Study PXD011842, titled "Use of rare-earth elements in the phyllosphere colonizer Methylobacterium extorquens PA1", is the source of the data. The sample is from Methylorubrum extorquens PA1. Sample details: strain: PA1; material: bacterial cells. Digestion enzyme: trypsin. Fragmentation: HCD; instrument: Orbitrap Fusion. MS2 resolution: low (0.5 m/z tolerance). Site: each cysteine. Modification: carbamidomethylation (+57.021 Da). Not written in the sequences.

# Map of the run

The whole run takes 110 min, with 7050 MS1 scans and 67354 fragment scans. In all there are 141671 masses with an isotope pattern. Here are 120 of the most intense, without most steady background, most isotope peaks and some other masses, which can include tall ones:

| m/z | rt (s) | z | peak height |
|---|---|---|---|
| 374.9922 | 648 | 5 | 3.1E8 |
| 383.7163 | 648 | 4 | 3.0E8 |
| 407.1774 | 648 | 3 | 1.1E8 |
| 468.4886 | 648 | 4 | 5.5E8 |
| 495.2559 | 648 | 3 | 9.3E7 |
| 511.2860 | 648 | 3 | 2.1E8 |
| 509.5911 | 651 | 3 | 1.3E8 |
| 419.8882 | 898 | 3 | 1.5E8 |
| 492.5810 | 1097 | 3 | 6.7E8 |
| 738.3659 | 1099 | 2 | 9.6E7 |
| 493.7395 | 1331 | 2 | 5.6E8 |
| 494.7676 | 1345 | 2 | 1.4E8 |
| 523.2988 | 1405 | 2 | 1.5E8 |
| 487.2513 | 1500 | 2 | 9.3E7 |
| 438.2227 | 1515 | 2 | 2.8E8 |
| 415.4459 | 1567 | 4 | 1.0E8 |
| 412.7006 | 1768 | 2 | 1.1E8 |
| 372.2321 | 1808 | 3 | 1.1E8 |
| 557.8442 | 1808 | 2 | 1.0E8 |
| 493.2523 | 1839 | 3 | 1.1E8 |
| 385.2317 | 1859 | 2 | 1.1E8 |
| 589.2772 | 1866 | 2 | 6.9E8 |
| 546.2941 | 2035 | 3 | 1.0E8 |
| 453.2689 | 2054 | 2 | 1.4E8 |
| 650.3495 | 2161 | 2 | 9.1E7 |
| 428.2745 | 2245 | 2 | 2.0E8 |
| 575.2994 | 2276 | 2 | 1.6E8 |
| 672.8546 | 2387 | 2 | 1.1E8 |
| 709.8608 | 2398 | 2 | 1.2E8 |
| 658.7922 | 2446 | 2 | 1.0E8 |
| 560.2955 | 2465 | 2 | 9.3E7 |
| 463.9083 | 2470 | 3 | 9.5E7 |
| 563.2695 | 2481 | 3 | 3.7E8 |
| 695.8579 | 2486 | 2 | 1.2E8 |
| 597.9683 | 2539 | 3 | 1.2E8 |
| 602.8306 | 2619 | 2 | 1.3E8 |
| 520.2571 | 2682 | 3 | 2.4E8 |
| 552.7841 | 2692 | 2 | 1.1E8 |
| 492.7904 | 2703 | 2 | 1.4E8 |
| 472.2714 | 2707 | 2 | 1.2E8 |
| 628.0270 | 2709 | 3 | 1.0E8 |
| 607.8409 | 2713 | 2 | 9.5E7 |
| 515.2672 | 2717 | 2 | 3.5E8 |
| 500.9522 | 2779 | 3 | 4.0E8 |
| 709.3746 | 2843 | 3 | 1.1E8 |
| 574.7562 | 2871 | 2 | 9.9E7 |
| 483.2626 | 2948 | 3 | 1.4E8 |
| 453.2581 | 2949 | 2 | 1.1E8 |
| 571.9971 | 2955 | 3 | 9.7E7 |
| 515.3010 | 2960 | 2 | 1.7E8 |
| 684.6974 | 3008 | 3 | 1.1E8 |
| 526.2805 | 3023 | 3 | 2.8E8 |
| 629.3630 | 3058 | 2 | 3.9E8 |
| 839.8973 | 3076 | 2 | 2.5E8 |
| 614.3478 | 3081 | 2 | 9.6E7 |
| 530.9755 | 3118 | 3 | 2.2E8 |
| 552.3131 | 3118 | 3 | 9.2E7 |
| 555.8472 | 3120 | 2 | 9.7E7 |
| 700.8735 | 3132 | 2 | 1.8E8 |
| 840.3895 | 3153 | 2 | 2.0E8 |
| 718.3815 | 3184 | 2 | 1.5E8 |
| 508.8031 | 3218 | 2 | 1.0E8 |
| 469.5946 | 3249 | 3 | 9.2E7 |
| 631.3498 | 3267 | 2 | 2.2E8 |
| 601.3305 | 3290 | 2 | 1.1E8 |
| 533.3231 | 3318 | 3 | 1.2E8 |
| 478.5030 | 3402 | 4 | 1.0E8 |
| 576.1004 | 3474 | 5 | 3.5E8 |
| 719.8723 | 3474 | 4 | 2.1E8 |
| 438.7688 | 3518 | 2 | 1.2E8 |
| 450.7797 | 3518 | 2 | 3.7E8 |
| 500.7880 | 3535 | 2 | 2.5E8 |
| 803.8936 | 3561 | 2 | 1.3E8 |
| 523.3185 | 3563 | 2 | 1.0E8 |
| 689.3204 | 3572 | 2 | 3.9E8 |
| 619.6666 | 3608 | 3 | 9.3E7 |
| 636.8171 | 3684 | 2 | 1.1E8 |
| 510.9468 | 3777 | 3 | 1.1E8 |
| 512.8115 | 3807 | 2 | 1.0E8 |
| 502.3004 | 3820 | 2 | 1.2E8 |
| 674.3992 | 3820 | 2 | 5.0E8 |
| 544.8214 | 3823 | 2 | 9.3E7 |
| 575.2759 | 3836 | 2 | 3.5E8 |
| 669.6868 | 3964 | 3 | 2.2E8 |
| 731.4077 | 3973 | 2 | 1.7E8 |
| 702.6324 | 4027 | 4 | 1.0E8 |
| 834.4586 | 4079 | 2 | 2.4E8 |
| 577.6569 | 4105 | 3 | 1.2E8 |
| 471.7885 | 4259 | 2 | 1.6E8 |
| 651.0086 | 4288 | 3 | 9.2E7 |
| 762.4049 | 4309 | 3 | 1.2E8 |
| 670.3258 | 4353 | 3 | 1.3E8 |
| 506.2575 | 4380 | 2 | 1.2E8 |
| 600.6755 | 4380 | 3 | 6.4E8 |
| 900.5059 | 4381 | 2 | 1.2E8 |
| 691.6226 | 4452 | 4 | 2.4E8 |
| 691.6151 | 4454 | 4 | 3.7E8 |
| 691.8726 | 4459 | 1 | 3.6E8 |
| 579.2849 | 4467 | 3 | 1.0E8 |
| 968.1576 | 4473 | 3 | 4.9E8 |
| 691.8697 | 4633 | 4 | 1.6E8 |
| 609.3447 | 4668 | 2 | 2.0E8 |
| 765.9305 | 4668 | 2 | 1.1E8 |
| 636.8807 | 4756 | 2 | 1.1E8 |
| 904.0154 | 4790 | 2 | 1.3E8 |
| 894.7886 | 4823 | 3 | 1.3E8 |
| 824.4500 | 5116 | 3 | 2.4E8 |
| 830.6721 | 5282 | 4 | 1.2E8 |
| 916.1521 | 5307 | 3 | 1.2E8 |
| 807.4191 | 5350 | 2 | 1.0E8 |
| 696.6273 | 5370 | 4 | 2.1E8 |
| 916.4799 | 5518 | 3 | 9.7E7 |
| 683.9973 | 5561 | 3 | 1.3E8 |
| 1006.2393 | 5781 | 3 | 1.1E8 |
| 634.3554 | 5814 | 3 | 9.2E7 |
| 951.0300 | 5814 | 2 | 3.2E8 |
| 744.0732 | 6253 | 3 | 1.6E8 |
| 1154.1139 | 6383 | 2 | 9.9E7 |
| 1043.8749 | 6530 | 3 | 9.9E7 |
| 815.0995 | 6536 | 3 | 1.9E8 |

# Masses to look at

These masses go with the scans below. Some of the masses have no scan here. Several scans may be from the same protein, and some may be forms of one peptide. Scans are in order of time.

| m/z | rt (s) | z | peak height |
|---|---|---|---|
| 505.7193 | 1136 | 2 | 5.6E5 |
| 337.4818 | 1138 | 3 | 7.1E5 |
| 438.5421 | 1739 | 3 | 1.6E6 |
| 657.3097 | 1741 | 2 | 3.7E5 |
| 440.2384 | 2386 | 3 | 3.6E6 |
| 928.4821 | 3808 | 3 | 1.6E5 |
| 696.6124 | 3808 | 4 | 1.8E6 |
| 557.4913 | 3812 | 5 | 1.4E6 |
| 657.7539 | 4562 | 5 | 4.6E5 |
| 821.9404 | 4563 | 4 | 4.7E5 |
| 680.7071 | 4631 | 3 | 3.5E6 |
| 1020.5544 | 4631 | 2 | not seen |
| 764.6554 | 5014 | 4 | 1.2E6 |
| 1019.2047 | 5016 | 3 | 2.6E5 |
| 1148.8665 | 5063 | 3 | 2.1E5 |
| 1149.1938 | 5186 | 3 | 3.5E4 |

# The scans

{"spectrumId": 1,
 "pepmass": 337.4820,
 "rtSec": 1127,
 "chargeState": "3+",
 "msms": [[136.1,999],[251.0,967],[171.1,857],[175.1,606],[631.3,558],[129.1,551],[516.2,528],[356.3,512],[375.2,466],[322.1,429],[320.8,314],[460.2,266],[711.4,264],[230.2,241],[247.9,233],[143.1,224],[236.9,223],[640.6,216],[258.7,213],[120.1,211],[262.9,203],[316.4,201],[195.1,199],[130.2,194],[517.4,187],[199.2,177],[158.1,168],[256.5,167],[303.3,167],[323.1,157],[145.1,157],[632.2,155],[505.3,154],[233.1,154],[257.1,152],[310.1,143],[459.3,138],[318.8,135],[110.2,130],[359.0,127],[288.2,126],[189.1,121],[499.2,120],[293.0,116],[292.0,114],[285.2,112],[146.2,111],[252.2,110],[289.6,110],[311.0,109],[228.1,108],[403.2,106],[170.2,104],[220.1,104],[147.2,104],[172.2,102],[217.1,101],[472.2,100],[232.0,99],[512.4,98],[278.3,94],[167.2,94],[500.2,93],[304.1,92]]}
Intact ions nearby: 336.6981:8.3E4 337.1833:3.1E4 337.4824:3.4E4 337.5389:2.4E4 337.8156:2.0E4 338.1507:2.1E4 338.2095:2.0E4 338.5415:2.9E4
Sequence: TDYDGHFR
Conf.: 99%
Protein: 5-aminolevulinate synthase (hemA, A0A1P8QV92, Methylorubrum extorquens)
Fragment matches: imm. H at 110.2, imm. F at 120.1, imm. Y at 136.1, y1 at 175.1, a2 at 189.1, b2 at 217.1, y4(2+) at 258.7, y5(2+) at 316.4, y2 at 322.1, y3 at 459.3, y4 at 516.2, y4 M+1 at 517.4, y5 at 631.3, y5 M+1 at 632.2

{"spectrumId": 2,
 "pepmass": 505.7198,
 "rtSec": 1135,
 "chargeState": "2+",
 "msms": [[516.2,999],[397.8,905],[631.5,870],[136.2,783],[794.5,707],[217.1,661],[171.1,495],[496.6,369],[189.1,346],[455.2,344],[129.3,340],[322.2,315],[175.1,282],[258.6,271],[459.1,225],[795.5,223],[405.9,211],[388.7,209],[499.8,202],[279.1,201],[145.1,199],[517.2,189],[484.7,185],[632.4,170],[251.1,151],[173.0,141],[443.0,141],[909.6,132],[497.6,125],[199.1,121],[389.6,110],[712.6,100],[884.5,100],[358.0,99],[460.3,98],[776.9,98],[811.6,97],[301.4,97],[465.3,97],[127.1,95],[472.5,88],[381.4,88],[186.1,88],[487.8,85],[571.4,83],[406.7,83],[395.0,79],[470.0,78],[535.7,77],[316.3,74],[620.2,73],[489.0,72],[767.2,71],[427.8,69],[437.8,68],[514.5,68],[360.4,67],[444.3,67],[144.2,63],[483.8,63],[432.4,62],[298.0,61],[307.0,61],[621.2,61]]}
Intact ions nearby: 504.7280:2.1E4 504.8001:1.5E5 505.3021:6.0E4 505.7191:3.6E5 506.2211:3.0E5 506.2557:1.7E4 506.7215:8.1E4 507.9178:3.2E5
Same neutral mass as scan 1, at another charge and at about the same time. Recurring here: scan 1's b2, y1, y2, y3, y4, y4(2+), y5 and y5(2+).
Sequence: TDYDGHFR
Conf.: 99%
Protein: 5-aminolevulinate synthase (hemA, A0A1P8QV92, Methylorubrum extorquens)
Fragment matches: imm. Y at 136.2, y1 at 175.1, a2 at 189.1, b2-18 at 199.1, b2 at 217.1, y4(2+) at 258.6, y5(2+) at 316.3, y2 at 322.2, y6(2+) at 397.8, y7(2+) at 455.2, y3 at 459.1, prec-18(2+) at 496.6, y4 at 516.2, y4 M+1 at 517.2, y5 at 631.5, y5 M+1 at 632.4, y6 at 794.5, y6 M+1 at 795.5, y7 at 909.6

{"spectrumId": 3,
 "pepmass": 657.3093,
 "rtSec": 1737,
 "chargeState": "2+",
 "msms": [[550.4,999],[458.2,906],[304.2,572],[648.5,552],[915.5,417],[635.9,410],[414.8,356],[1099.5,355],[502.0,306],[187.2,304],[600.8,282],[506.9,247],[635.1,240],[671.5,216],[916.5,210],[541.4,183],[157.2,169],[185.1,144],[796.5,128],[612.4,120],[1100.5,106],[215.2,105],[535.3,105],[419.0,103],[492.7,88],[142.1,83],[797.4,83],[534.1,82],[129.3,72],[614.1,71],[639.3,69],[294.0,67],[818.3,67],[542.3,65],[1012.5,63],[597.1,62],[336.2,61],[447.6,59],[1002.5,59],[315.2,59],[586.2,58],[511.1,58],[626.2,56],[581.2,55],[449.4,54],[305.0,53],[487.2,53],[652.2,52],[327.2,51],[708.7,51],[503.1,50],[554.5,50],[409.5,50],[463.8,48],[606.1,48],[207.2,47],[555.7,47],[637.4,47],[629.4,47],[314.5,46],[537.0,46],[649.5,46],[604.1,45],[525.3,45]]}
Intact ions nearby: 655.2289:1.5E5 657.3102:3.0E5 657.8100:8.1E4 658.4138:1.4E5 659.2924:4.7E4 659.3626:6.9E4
Sequence: ITPSPFHDDER
Conf.: 99%
Protein: 5-aminolevulinate synthase (hemA, A0A1P8QV92, Methylorubrum extorquens)
Fragment matches: y1-18 at 157.2, a2 at 187.2, b2 at 215.2, y2 at 304.2, y5(2+) at 336.2, y7(2+) at 458.2, y8(2+) at 502.0, y4 at 534.1, y9-18(2+) at 541.4, y9(2+) at 550.4, y10(2+) at 600.8, prec-18(2+) at 648.5, y5 at 671.5, y7 at 915.5, y7 M+1 at 916.5, y8 at 1002.5, y9 at 1099.5, y9 M+1 at 1100.5

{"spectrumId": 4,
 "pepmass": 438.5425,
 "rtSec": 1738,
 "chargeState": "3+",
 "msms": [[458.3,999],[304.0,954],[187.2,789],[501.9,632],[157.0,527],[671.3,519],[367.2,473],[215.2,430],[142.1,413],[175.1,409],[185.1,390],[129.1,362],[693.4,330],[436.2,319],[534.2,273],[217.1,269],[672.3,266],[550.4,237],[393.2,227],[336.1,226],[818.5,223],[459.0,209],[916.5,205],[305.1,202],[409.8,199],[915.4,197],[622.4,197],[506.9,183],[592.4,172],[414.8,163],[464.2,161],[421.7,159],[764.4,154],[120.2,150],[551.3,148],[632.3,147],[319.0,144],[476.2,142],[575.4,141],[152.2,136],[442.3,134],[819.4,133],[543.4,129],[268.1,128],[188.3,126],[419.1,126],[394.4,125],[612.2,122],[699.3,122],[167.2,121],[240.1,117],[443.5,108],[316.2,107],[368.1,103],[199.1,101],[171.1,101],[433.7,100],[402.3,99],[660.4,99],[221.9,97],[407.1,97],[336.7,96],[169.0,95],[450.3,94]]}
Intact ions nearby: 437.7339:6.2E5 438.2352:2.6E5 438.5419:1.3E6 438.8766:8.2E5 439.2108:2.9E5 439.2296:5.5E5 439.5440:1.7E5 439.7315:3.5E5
Same neutral mass as scan 3, in a different charge state and at about the same time. The peaks in common include scan 3's y2, y4, y5, y5(2+), y7, y7(2+), y8(2+) and y9(2+).
Sequence: ITPSPFHDDER
Conf.: 99%
Protein: 5-aminolevulinate synthase (hemA, A0A1P8QV92, Methylorubrum extorquens)
Fragment matches: imm. F at 120.2, y1 at 175.1, a2 at 187.2, b2 at 215.2, y2 at 304.0, y5(2+) at 336.1, y9(3+) at 367.2, y6(2+) at 409.8, y3 at 419.1, y7(2+) at 458.3, y8(2+) at 501.9, y4 at 534.2, y9(2+) at 550.4, y5 at 671.3, y5 M+1 at 672.3, y6 at 818.5, y6 M+1 at 819.4, y7 at 915.4

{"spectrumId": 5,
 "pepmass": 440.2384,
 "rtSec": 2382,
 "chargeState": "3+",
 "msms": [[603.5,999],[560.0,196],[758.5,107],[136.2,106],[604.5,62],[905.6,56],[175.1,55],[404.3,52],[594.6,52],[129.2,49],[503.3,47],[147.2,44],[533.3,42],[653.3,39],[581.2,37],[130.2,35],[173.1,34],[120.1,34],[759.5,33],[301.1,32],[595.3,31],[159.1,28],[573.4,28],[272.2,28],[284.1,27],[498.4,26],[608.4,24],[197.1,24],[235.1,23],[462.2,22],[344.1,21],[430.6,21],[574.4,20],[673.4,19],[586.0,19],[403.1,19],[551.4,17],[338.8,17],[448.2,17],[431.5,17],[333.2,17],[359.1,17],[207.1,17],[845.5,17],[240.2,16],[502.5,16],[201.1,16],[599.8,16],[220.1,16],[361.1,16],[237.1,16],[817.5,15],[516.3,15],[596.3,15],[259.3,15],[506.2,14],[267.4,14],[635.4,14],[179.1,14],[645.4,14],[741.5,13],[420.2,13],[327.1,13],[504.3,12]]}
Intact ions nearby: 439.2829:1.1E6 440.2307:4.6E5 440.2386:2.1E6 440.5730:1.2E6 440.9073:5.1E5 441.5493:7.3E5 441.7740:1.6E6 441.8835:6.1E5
Sequence: ISGRFPQATWR
Conf.: 99%
Protein: 5-aminolevulinate synthase (hemA, A0A1P8QV92, Methylorubrum extorquens)
Fragment matches: imm. F at 120.1, imm. W at 159.1, a2 at 173.1, y1 at 175.1, y3 at 462.2, y4 at 533.3, y9(2+) at 560.0, y10(2+) at 603.5, y6 at 758.5, y6 M+1 at 759.5, y7 at 905.6

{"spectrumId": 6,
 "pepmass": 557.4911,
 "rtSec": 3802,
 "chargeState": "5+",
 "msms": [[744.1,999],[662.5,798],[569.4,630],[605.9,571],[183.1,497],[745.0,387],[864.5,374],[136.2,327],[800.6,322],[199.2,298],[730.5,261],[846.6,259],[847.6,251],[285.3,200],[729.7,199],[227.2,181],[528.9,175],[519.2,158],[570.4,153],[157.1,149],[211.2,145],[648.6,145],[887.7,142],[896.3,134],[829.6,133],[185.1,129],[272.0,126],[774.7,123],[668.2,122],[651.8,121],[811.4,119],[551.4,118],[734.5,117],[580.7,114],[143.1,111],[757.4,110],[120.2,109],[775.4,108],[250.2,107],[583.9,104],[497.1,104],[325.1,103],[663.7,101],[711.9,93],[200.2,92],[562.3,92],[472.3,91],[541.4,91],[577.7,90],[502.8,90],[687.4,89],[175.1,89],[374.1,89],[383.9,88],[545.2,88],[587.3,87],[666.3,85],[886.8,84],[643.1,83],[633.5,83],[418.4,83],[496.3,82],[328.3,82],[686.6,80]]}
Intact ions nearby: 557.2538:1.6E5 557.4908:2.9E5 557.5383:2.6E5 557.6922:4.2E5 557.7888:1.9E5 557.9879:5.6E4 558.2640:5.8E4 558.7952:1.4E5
Sequence: AAADHLLEHHDIYIQPINYPTVPR
Conf.: 90%
Protein: 5-aminolevulinate synthase (hemA, A0A1P8QV92, Methylorubrum extorquens)
Fragment matches: imm. Y at 136.2, b2 at 143.1, y1-18 at 157.1, y1 at 175.1, y2 at 272.0, y4 at 472.3, y5-18 or a6 at 551.4, y5 at 569.4, y5 M+1 at 570.4, b11(2+) at 605.9, b12(2+) at 662.5, b13(2+) at 744.1, b14(2+) at 800.6, y7 at 846.6, b15(2+) at 864.5

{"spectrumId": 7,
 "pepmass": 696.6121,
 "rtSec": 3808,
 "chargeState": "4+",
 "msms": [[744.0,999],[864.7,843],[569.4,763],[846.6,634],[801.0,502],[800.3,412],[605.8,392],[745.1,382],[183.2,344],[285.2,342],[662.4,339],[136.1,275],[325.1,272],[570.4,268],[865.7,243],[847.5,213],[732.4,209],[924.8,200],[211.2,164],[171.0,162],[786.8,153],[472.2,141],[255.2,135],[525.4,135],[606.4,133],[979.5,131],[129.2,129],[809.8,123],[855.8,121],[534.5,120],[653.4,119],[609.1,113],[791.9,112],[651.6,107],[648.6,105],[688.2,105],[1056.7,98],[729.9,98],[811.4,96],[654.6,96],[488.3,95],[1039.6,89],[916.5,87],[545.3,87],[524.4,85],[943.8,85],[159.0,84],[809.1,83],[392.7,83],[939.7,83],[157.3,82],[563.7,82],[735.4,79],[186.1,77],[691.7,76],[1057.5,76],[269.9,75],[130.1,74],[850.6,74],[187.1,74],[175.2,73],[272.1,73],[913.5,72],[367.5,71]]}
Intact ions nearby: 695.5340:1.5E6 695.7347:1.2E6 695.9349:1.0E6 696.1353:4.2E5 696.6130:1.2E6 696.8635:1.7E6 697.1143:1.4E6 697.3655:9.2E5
Same neutral mass as scan 6, at another charge and at about the same time. The peaks in common include scan 6's b13(2+), b14(2+), b15(2+), y1, y2, y4, y5 and y7.
Sequence: AAADHLLEHHDIYIQPINYPTVPR
Conf.: 99%
Protein: 5-aminolevulinate synthase (hemA, A0A1P8QV92, Methylorubrum extorquens)
Fragment matches: imm. Y at 136.1, y1 at 175.2, y2-17 at 255.2, y2 at 272.1, y5(2+) at 285.2, y4 at 472.2, y5 at 569.4, y5 M+1 at 570.4, b11(2+) at 605.8, b12-18(2+) at 653.4, b12(2+) at 662.4, y6 at 732.4, b13(2+) at 744.0, b14(2+) at 800.3, y7 at 846.6, y7 M+1 at 847.5, b15(2+) at 864.7, y9-17 at 1039.6, y9 at 1056.7, y9 M+1 at 1057.5

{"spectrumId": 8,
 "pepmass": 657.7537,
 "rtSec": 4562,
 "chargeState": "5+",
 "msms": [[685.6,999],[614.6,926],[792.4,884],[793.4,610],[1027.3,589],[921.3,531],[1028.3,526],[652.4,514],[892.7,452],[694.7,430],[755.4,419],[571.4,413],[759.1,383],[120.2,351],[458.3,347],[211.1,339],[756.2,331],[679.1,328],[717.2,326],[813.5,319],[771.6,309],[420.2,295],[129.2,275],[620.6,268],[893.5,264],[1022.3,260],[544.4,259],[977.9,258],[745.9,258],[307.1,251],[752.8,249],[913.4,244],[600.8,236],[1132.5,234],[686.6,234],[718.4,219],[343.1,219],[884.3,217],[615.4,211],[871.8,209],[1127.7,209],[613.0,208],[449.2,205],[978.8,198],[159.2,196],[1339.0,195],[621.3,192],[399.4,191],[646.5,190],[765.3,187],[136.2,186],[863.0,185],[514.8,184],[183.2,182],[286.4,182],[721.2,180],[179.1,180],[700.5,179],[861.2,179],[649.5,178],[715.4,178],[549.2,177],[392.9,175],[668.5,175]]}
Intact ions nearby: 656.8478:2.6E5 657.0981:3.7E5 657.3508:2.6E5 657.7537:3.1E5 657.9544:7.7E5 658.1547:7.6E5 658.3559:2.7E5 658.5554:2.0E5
Sequence: TKAALEAAGLPVLHTETHIVPLMVGDAELCK
Conf.: 99%
Protein: 5-aminolevulinate synthase (hemA, A0A1P8QV92, Methylorubrum extorquens)
Fragment matches: y1-18 at 129.2, y2 at 307.1, y3 at 420.2, y4 at 549.2, b6 or b18(3+) at 614.6, y5 at 620.6, b19(3+) at 652.4, b7-17 at 668.5, b22(3+) at 755.4, y7 at 792.4, b9 at 813.5, b18(2+) at 921.3, b19(2+) at 977.9, b20(2+) at 1027.3, b22(2+) at 1132.5

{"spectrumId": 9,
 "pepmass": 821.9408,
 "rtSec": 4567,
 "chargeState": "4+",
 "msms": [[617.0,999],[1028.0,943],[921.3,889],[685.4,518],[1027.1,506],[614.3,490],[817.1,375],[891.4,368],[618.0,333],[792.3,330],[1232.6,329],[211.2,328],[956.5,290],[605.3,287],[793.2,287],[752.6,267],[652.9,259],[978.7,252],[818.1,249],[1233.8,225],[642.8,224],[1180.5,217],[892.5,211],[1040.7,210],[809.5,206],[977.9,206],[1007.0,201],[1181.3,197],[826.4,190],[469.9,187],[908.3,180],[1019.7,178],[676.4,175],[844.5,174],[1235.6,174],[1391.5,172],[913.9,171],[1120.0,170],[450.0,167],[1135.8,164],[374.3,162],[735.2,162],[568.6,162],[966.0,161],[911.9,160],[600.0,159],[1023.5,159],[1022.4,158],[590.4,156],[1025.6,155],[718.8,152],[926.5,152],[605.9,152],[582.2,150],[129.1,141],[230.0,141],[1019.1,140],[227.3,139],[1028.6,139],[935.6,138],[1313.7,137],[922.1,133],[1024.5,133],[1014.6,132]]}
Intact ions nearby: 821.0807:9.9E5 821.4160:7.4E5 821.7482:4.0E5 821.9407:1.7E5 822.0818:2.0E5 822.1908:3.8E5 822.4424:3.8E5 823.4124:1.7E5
Same neutral mass as scan 8, at another charge and at about the same time. Recurring here: that scan's b18(2+), b19(2+), b20(2+) and y7.
Sequence: TKAALEAAGLPVLHTETHIVPLMVGDAELCK
Conf.: 90%
Protein: 5-aminolevulinate synthase (hemA, A0A1P8QV92, Methylorubrum extorquens)
Fragment matches: y1-18 at 129.1, b2 at 230.0, b6 at 614.3, y11(2+) at 617.0, b7 at 685.4, y7 at 792.3, y8 at 891.4, y8 M+1 at 892.5, b18(2+) at 921.3, b10 at 926.5, b19(2+) at 977.9, y9 at 1022.4, b11 at 1023.5, y18(2+) at 1025.6, b20(2+) at 1027.1, y21(2+) at 1180.5, y11 at 1232.6, y11 M+1 at 1233.8, b13 at 1235.6, y12-18 at 1313.7

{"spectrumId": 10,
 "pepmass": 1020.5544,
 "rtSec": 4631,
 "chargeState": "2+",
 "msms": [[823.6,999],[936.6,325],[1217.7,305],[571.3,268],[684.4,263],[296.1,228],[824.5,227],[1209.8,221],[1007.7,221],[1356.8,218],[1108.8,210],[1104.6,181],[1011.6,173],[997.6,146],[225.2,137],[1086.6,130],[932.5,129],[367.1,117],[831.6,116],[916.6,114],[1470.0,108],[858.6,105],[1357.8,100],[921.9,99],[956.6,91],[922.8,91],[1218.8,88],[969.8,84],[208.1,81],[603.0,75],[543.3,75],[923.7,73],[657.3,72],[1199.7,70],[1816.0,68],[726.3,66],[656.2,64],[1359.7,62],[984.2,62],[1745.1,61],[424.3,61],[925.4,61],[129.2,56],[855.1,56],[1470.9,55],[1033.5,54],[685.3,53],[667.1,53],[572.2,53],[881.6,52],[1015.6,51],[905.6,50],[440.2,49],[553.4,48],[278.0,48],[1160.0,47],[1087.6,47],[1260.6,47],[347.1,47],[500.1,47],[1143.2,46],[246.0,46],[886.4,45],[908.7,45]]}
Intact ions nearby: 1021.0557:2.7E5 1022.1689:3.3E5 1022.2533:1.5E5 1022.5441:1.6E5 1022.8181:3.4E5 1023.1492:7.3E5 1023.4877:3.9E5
Sequence: SHAAGFIFTTALPPAVAAAAR
Conf.: 99%
Protein: 5-aminolevulinate synthase (hemA, A0A1P8QV92, Methylorubrum extorquens)
Fragment matches: b2 at 225.2, b3 at 296.1, b4 at 367.1, b5 at 424.3, a6 at 543.3, b6-18 at 553.4, b6 at 571.3, b6 M+1 at 572.2, b7 at 684.4, b7 M+1 at 685.3, y9 at 823.6, y9 M+1 at 824.5, b8 at 831.6, y19(2+) at 908.7, b9 at 932.5, y10 at 936.6, y11 at 1007.7, prec-18(2+) at 1011.6, b10-18 at 1015.6, b10 at 1033.5, b11-18 at 1086.6, b11-18 M+1 at 1087.6, b11 at 1104.6, y12 at 1108.8, b12-18 at 1199.7, y13 at 1209.8, b12 at 1217.7, b12 M+1 at 1218.8, y14 at 1356.8, y14 M+1 at 1357.8, y15 at 1470.0, y15 M+1 at 1470.9, y18 at 1745.1, y19 at 1816.0

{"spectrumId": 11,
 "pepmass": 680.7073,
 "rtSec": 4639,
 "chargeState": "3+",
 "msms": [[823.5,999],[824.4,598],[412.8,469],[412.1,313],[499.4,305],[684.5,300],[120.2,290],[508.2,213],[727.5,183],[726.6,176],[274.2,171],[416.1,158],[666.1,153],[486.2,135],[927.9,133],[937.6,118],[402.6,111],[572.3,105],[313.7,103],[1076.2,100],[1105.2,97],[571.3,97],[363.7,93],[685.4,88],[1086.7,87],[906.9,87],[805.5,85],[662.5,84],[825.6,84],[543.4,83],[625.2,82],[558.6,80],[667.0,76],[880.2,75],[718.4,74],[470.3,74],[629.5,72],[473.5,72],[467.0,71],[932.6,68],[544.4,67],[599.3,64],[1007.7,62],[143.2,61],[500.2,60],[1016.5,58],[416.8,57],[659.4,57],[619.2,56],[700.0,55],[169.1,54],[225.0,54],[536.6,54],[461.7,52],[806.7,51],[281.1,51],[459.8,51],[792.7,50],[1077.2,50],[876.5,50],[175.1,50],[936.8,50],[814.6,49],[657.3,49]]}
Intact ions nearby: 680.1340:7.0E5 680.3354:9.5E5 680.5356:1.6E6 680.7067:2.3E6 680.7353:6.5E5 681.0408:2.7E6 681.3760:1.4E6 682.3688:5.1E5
Same neutral mass as scan 10, in a different charge state and at about the same time. Recurring here: that scan's b2, b6, b7, b9, y9, y10 and y11.
Sequence: SHAAGFIFTTALPPAVAAAAR
Conf.: 99%
Protein: 5-aminolevulinate synthase (hemA, A0A1P8QV92, Methylorubrum extorquens)
Fragment matches: imm. F at 120.2, y1 at 175.1, b2 at 225.0, b9(2+) at 467.0, a6 at 543.4, y6 at 558.6, b6 at 571.3, y7 at 629.5, b7 at 684.5, b7 M+1 at 685.4, y8 at 726.6, y9-18 at 805.5, y9 at 823.5, y9 M+1 at 824.4, b9 at 932.6, y10 at 936.8, y11 at 1007.7, b11-18 at 1086.7

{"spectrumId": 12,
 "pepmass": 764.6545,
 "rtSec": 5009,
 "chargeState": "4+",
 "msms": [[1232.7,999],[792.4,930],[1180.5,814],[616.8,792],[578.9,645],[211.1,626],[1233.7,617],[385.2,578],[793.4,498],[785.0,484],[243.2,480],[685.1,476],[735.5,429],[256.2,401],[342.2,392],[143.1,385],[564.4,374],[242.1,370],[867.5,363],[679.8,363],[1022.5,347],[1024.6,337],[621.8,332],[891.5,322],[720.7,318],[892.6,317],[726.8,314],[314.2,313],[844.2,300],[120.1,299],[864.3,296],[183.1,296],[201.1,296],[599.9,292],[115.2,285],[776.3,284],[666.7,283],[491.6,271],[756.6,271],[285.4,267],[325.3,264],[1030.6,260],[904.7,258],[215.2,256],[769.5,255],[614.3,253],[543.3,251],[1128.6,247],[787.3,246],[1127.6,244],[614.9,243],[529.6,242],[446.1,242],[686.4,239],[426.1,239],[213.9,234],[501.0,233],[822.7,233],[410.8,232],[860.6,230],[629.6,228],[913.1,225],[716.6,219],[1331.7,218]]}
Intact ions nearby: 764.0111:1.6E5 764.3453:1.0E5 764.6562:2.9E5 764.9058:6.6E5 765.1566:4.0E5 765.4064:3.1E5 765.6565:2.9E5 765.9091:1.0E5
Compared with scan 9, this peptide measures about 229.15 Da lighter. Recurring here: scan 9's y7, y8, y9, y11, y11(2+) and y21(2+). Moved by the same mass: scan 9's b6 to 385.2 (b4 here).
Sequence: AALEAAGLPVLHTETHIVPLMVGDAELCK
Conf.: 90%
Protein: 5-aminolevulinate synthase (hemA, A0A1P8QV92, Methylorubrum extorquens)
Fragment matches: a2 at 115.2, b2 at 143.1, b3 at 256.2, b4 at 385.2, y11(2+) at 616.8, y12(2+) at 666.7, y6 at 735.5, y21(3+) at 787.3, y7 at 792.4, y7 M+1 at 793.4, y23(3+) at 844.2, y24(3+) at 867.5, y8 at 891.5, y9 at 1022.5, y21(2+) at 1180.5, y11 at 1232.7, y11 M+1 at 1233.7, y12 at 1331.7

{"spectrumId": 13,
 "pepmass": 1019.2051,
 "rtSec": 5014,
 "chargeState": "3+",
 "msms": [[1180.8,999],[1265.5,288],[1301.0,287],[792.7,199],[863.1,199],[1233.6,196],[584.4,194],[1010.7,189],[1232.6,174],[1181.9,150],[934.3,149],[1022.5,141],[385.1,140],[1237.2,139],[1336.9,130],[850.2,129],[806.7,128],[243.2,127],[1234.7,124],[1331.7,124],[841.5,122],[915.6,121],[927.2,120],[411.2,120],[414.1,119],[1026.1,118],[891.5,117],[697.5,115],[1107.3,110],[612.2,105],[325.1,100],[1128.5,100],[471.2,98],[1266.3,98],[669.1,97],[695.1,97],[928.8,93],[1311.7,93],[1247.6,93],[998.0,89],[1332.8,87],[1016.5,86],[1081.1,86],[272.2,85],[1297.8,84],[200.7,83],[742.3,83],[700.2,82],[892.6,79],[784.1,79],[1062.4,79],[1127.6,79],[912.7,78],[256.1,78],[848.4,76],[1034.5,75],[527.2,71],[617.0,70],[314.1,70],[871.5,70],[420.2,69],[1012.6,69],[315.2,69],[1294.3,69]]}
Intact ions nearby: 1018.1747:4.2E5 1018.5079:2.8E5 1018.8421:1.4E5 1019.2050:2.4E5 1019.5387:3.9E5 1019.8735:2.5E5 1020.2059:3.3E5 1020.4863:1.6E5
Same neutral mass as scan 12, in a different charge state and at about the same time. The peaks in common include scan 12's b3, b4, y8, y9, y11, y11(2+) and y12.
Sequence: AALEAAGLPVLHTETHIVPLMVGDAELCK
Conf.: 99%
Protein: 5-aminolevulinate synthase (hemA, A0A1P8QV92, Methylorubrum extorquens)
Fragment matches: b3 at 256.1, b4 at 385.1, y3 at 420.2, b6 at 527.2, b7 at 584.4, y11(2+) at 617.0, b8 at 697.5, b16(2+) at 806.7, b17(2+) at 863.1, y8 at 891.5, y8 M+1 at 892.6, b18(2+) at 912.7, y26(3+) at 934.3, y9 at 1022.5, y11 at 1232.6, y23(2+) at 1265.5, y24(2+) at 1301.0, y12 at 1331.7, y12 M+1 at 1332.8

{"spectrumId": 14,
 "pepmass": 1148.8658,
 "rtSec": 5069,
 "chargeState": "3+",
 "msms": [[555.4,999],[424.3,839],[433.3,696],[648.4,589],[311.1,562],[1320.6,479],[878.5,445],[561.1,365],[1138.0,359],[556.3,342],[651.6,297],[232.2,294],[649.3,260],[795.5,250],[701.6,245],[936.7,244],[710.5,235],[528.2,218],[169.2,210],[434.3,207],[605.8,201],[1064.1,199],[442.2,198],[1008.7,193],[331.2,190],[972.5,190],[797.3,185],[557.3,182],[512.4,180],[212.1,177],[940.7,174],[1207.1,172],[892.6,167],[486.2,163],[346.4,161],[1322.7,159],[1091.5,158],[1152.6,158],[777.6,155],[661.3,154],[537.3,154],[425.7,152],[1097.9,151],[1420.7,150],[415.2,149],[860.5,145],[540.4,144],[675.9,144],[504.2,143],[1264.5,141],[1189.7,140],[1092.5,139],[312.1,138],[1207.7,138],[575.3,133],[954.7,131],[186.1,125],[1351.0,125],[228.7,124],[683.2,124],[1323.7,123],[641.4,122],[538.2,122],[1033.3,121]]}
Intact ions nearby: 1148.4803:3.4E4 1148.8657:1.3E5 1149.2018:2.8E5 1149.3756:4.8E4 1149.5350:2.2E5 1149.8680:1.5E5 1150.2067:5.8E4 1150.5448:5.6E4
Sequence: PVNLMPVNAADSASLTDESIVGGDGGVDDSGASNGR
Conf.: 90%
Protein: 5-aminolevulinate synthase (hemA, A0A1P8QV92, Methylorubrum extorquens)
Fragment matches: a2 at 169.2, y2 at 232.2, b3 at 311.1, y3 at 346.4, b4 at 424.3, y4 at 433.3, y4 M+1 at 434.3, y5 at 504.2, b5 at 555.4, b5 M+1 at 556.3, y7 at 648.4, y7 M+1 at 649.3, y16(2+) at 710.5, y9 at 878.5, b9 at 936.7, y12 at 1091.5, y15 at 1320.6

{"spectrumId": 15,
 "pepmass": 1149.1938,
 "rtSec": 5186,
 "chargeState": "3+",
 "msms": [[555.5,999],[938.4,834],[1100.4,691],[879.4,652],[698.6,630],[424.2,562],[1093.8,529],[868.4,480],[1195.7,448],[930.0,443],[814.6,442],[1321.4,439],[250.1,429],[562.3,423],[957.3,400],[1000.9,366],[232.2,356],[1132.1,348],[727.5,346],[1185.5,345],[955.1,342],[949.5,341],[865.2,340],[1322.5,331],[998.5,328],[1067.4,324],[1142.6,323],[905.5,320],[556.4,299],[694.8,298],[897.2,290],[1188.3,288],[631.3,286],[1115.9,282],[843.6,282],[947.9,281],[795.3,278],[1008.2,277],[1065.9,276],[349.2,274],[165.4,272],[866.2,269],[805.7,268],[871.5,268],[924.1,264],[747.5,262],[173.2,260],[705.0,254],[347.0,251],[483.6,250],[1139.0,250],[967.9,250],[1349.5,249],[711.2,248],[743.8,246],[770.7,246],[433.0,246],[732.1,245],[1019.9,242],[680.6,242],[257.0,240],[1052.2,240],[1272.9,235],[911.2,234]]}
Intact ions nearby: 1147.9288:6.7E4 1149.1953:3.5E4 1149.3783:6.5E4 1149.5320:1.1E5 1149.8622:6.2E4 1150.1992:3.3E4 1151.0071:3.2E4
Sequence: PVNLMPVNAADSASLTDESIVGGDGGVDDSGASN(+0.98)GR
Conf.: 40%
Protein: 5-aminolevulinate synthase (hemA, A0A1P8QV92, Methylorubrum extorquens), if the peptide is right
Fragment matches: y2 at 232.2, y3 at 347.0, b4 at 424.2, b5 at 555.5, b5 M+1 at 556.4, y6 at 562.3, y7-18 at 631.3, y9 at 879.4, y20-18(2+) at 924.1, b19-18(2+) at 947.9, b19(2+) at 957.3, y15 at 1321.4, y15 M+1 at 1322.5

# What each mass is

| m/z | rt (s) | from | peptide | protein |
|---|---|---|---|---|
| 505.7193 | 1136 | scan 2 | TDYDGHFR | hemA |
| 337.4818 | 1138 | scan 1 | TDYDGHFR | hemA |
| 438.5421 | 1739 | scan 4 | ITPSPFHDDER | hemA |
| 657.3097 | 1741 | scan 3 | ITPSPFHDDER | hemA |
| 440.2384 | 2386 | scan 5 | ISGRFPQATWR | hemA |
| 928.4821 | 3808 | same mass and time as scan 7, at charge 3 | AAADHLLEHHDIYIQPINYPTVPR | hemA |
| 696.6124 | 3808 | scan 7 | AAADHLLEHHDIYIQPINYPTVPR | hemA |
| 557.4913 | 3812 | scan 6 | AAADHLLEHHDIYIQPINYPTVPR | hemA |
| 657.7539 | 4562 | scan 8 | TKAALEAAGLPVLHTETHIVPLMVGDAELCK | hemA |
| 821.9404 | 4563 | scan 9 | TKAALEAAGLPVLHTETHIVPLMVGDAELCK | hemA |
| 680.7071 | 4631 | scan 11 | SHAAGFIFTTALPPAVAAAAR | hemA |
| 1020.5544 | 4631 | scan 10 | SHAAGFIFTTALPPAVAAAAR | hemA |
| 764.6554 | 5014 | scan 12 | AALEAAGLPVLHTETHIVPLMVGDAELCK | hemA |
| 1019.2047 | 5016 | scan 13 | AALEAAGLPVLHTETHIVPLMVGDAELCK | hemA |
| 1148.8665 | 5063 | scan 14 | PVNLMPVNAADSASLTDESIVGGDGGVDDSGASNGR | hemA |
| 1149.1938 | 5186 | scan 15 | PVNLMPVNAADSASLTDESIVGGDGGVDDSGASN(+0.98)GR (only a guess) | hemA, if the peptide is right |

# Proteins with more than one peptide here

- Scans 1, 2, 3, 4, 5, 6, 7, 8, 9, 10, 11, 12, 13 and 14: 8 peptides of 5-aminolevulinate synthase (hemA, A0A1P8QV92, Methylorubrum extorquens). These scans cover residues 2-37, 52-59, 80-90, 319-339, 362-416 and 423-433 of its 462 residues. Scan 15 may belong here too.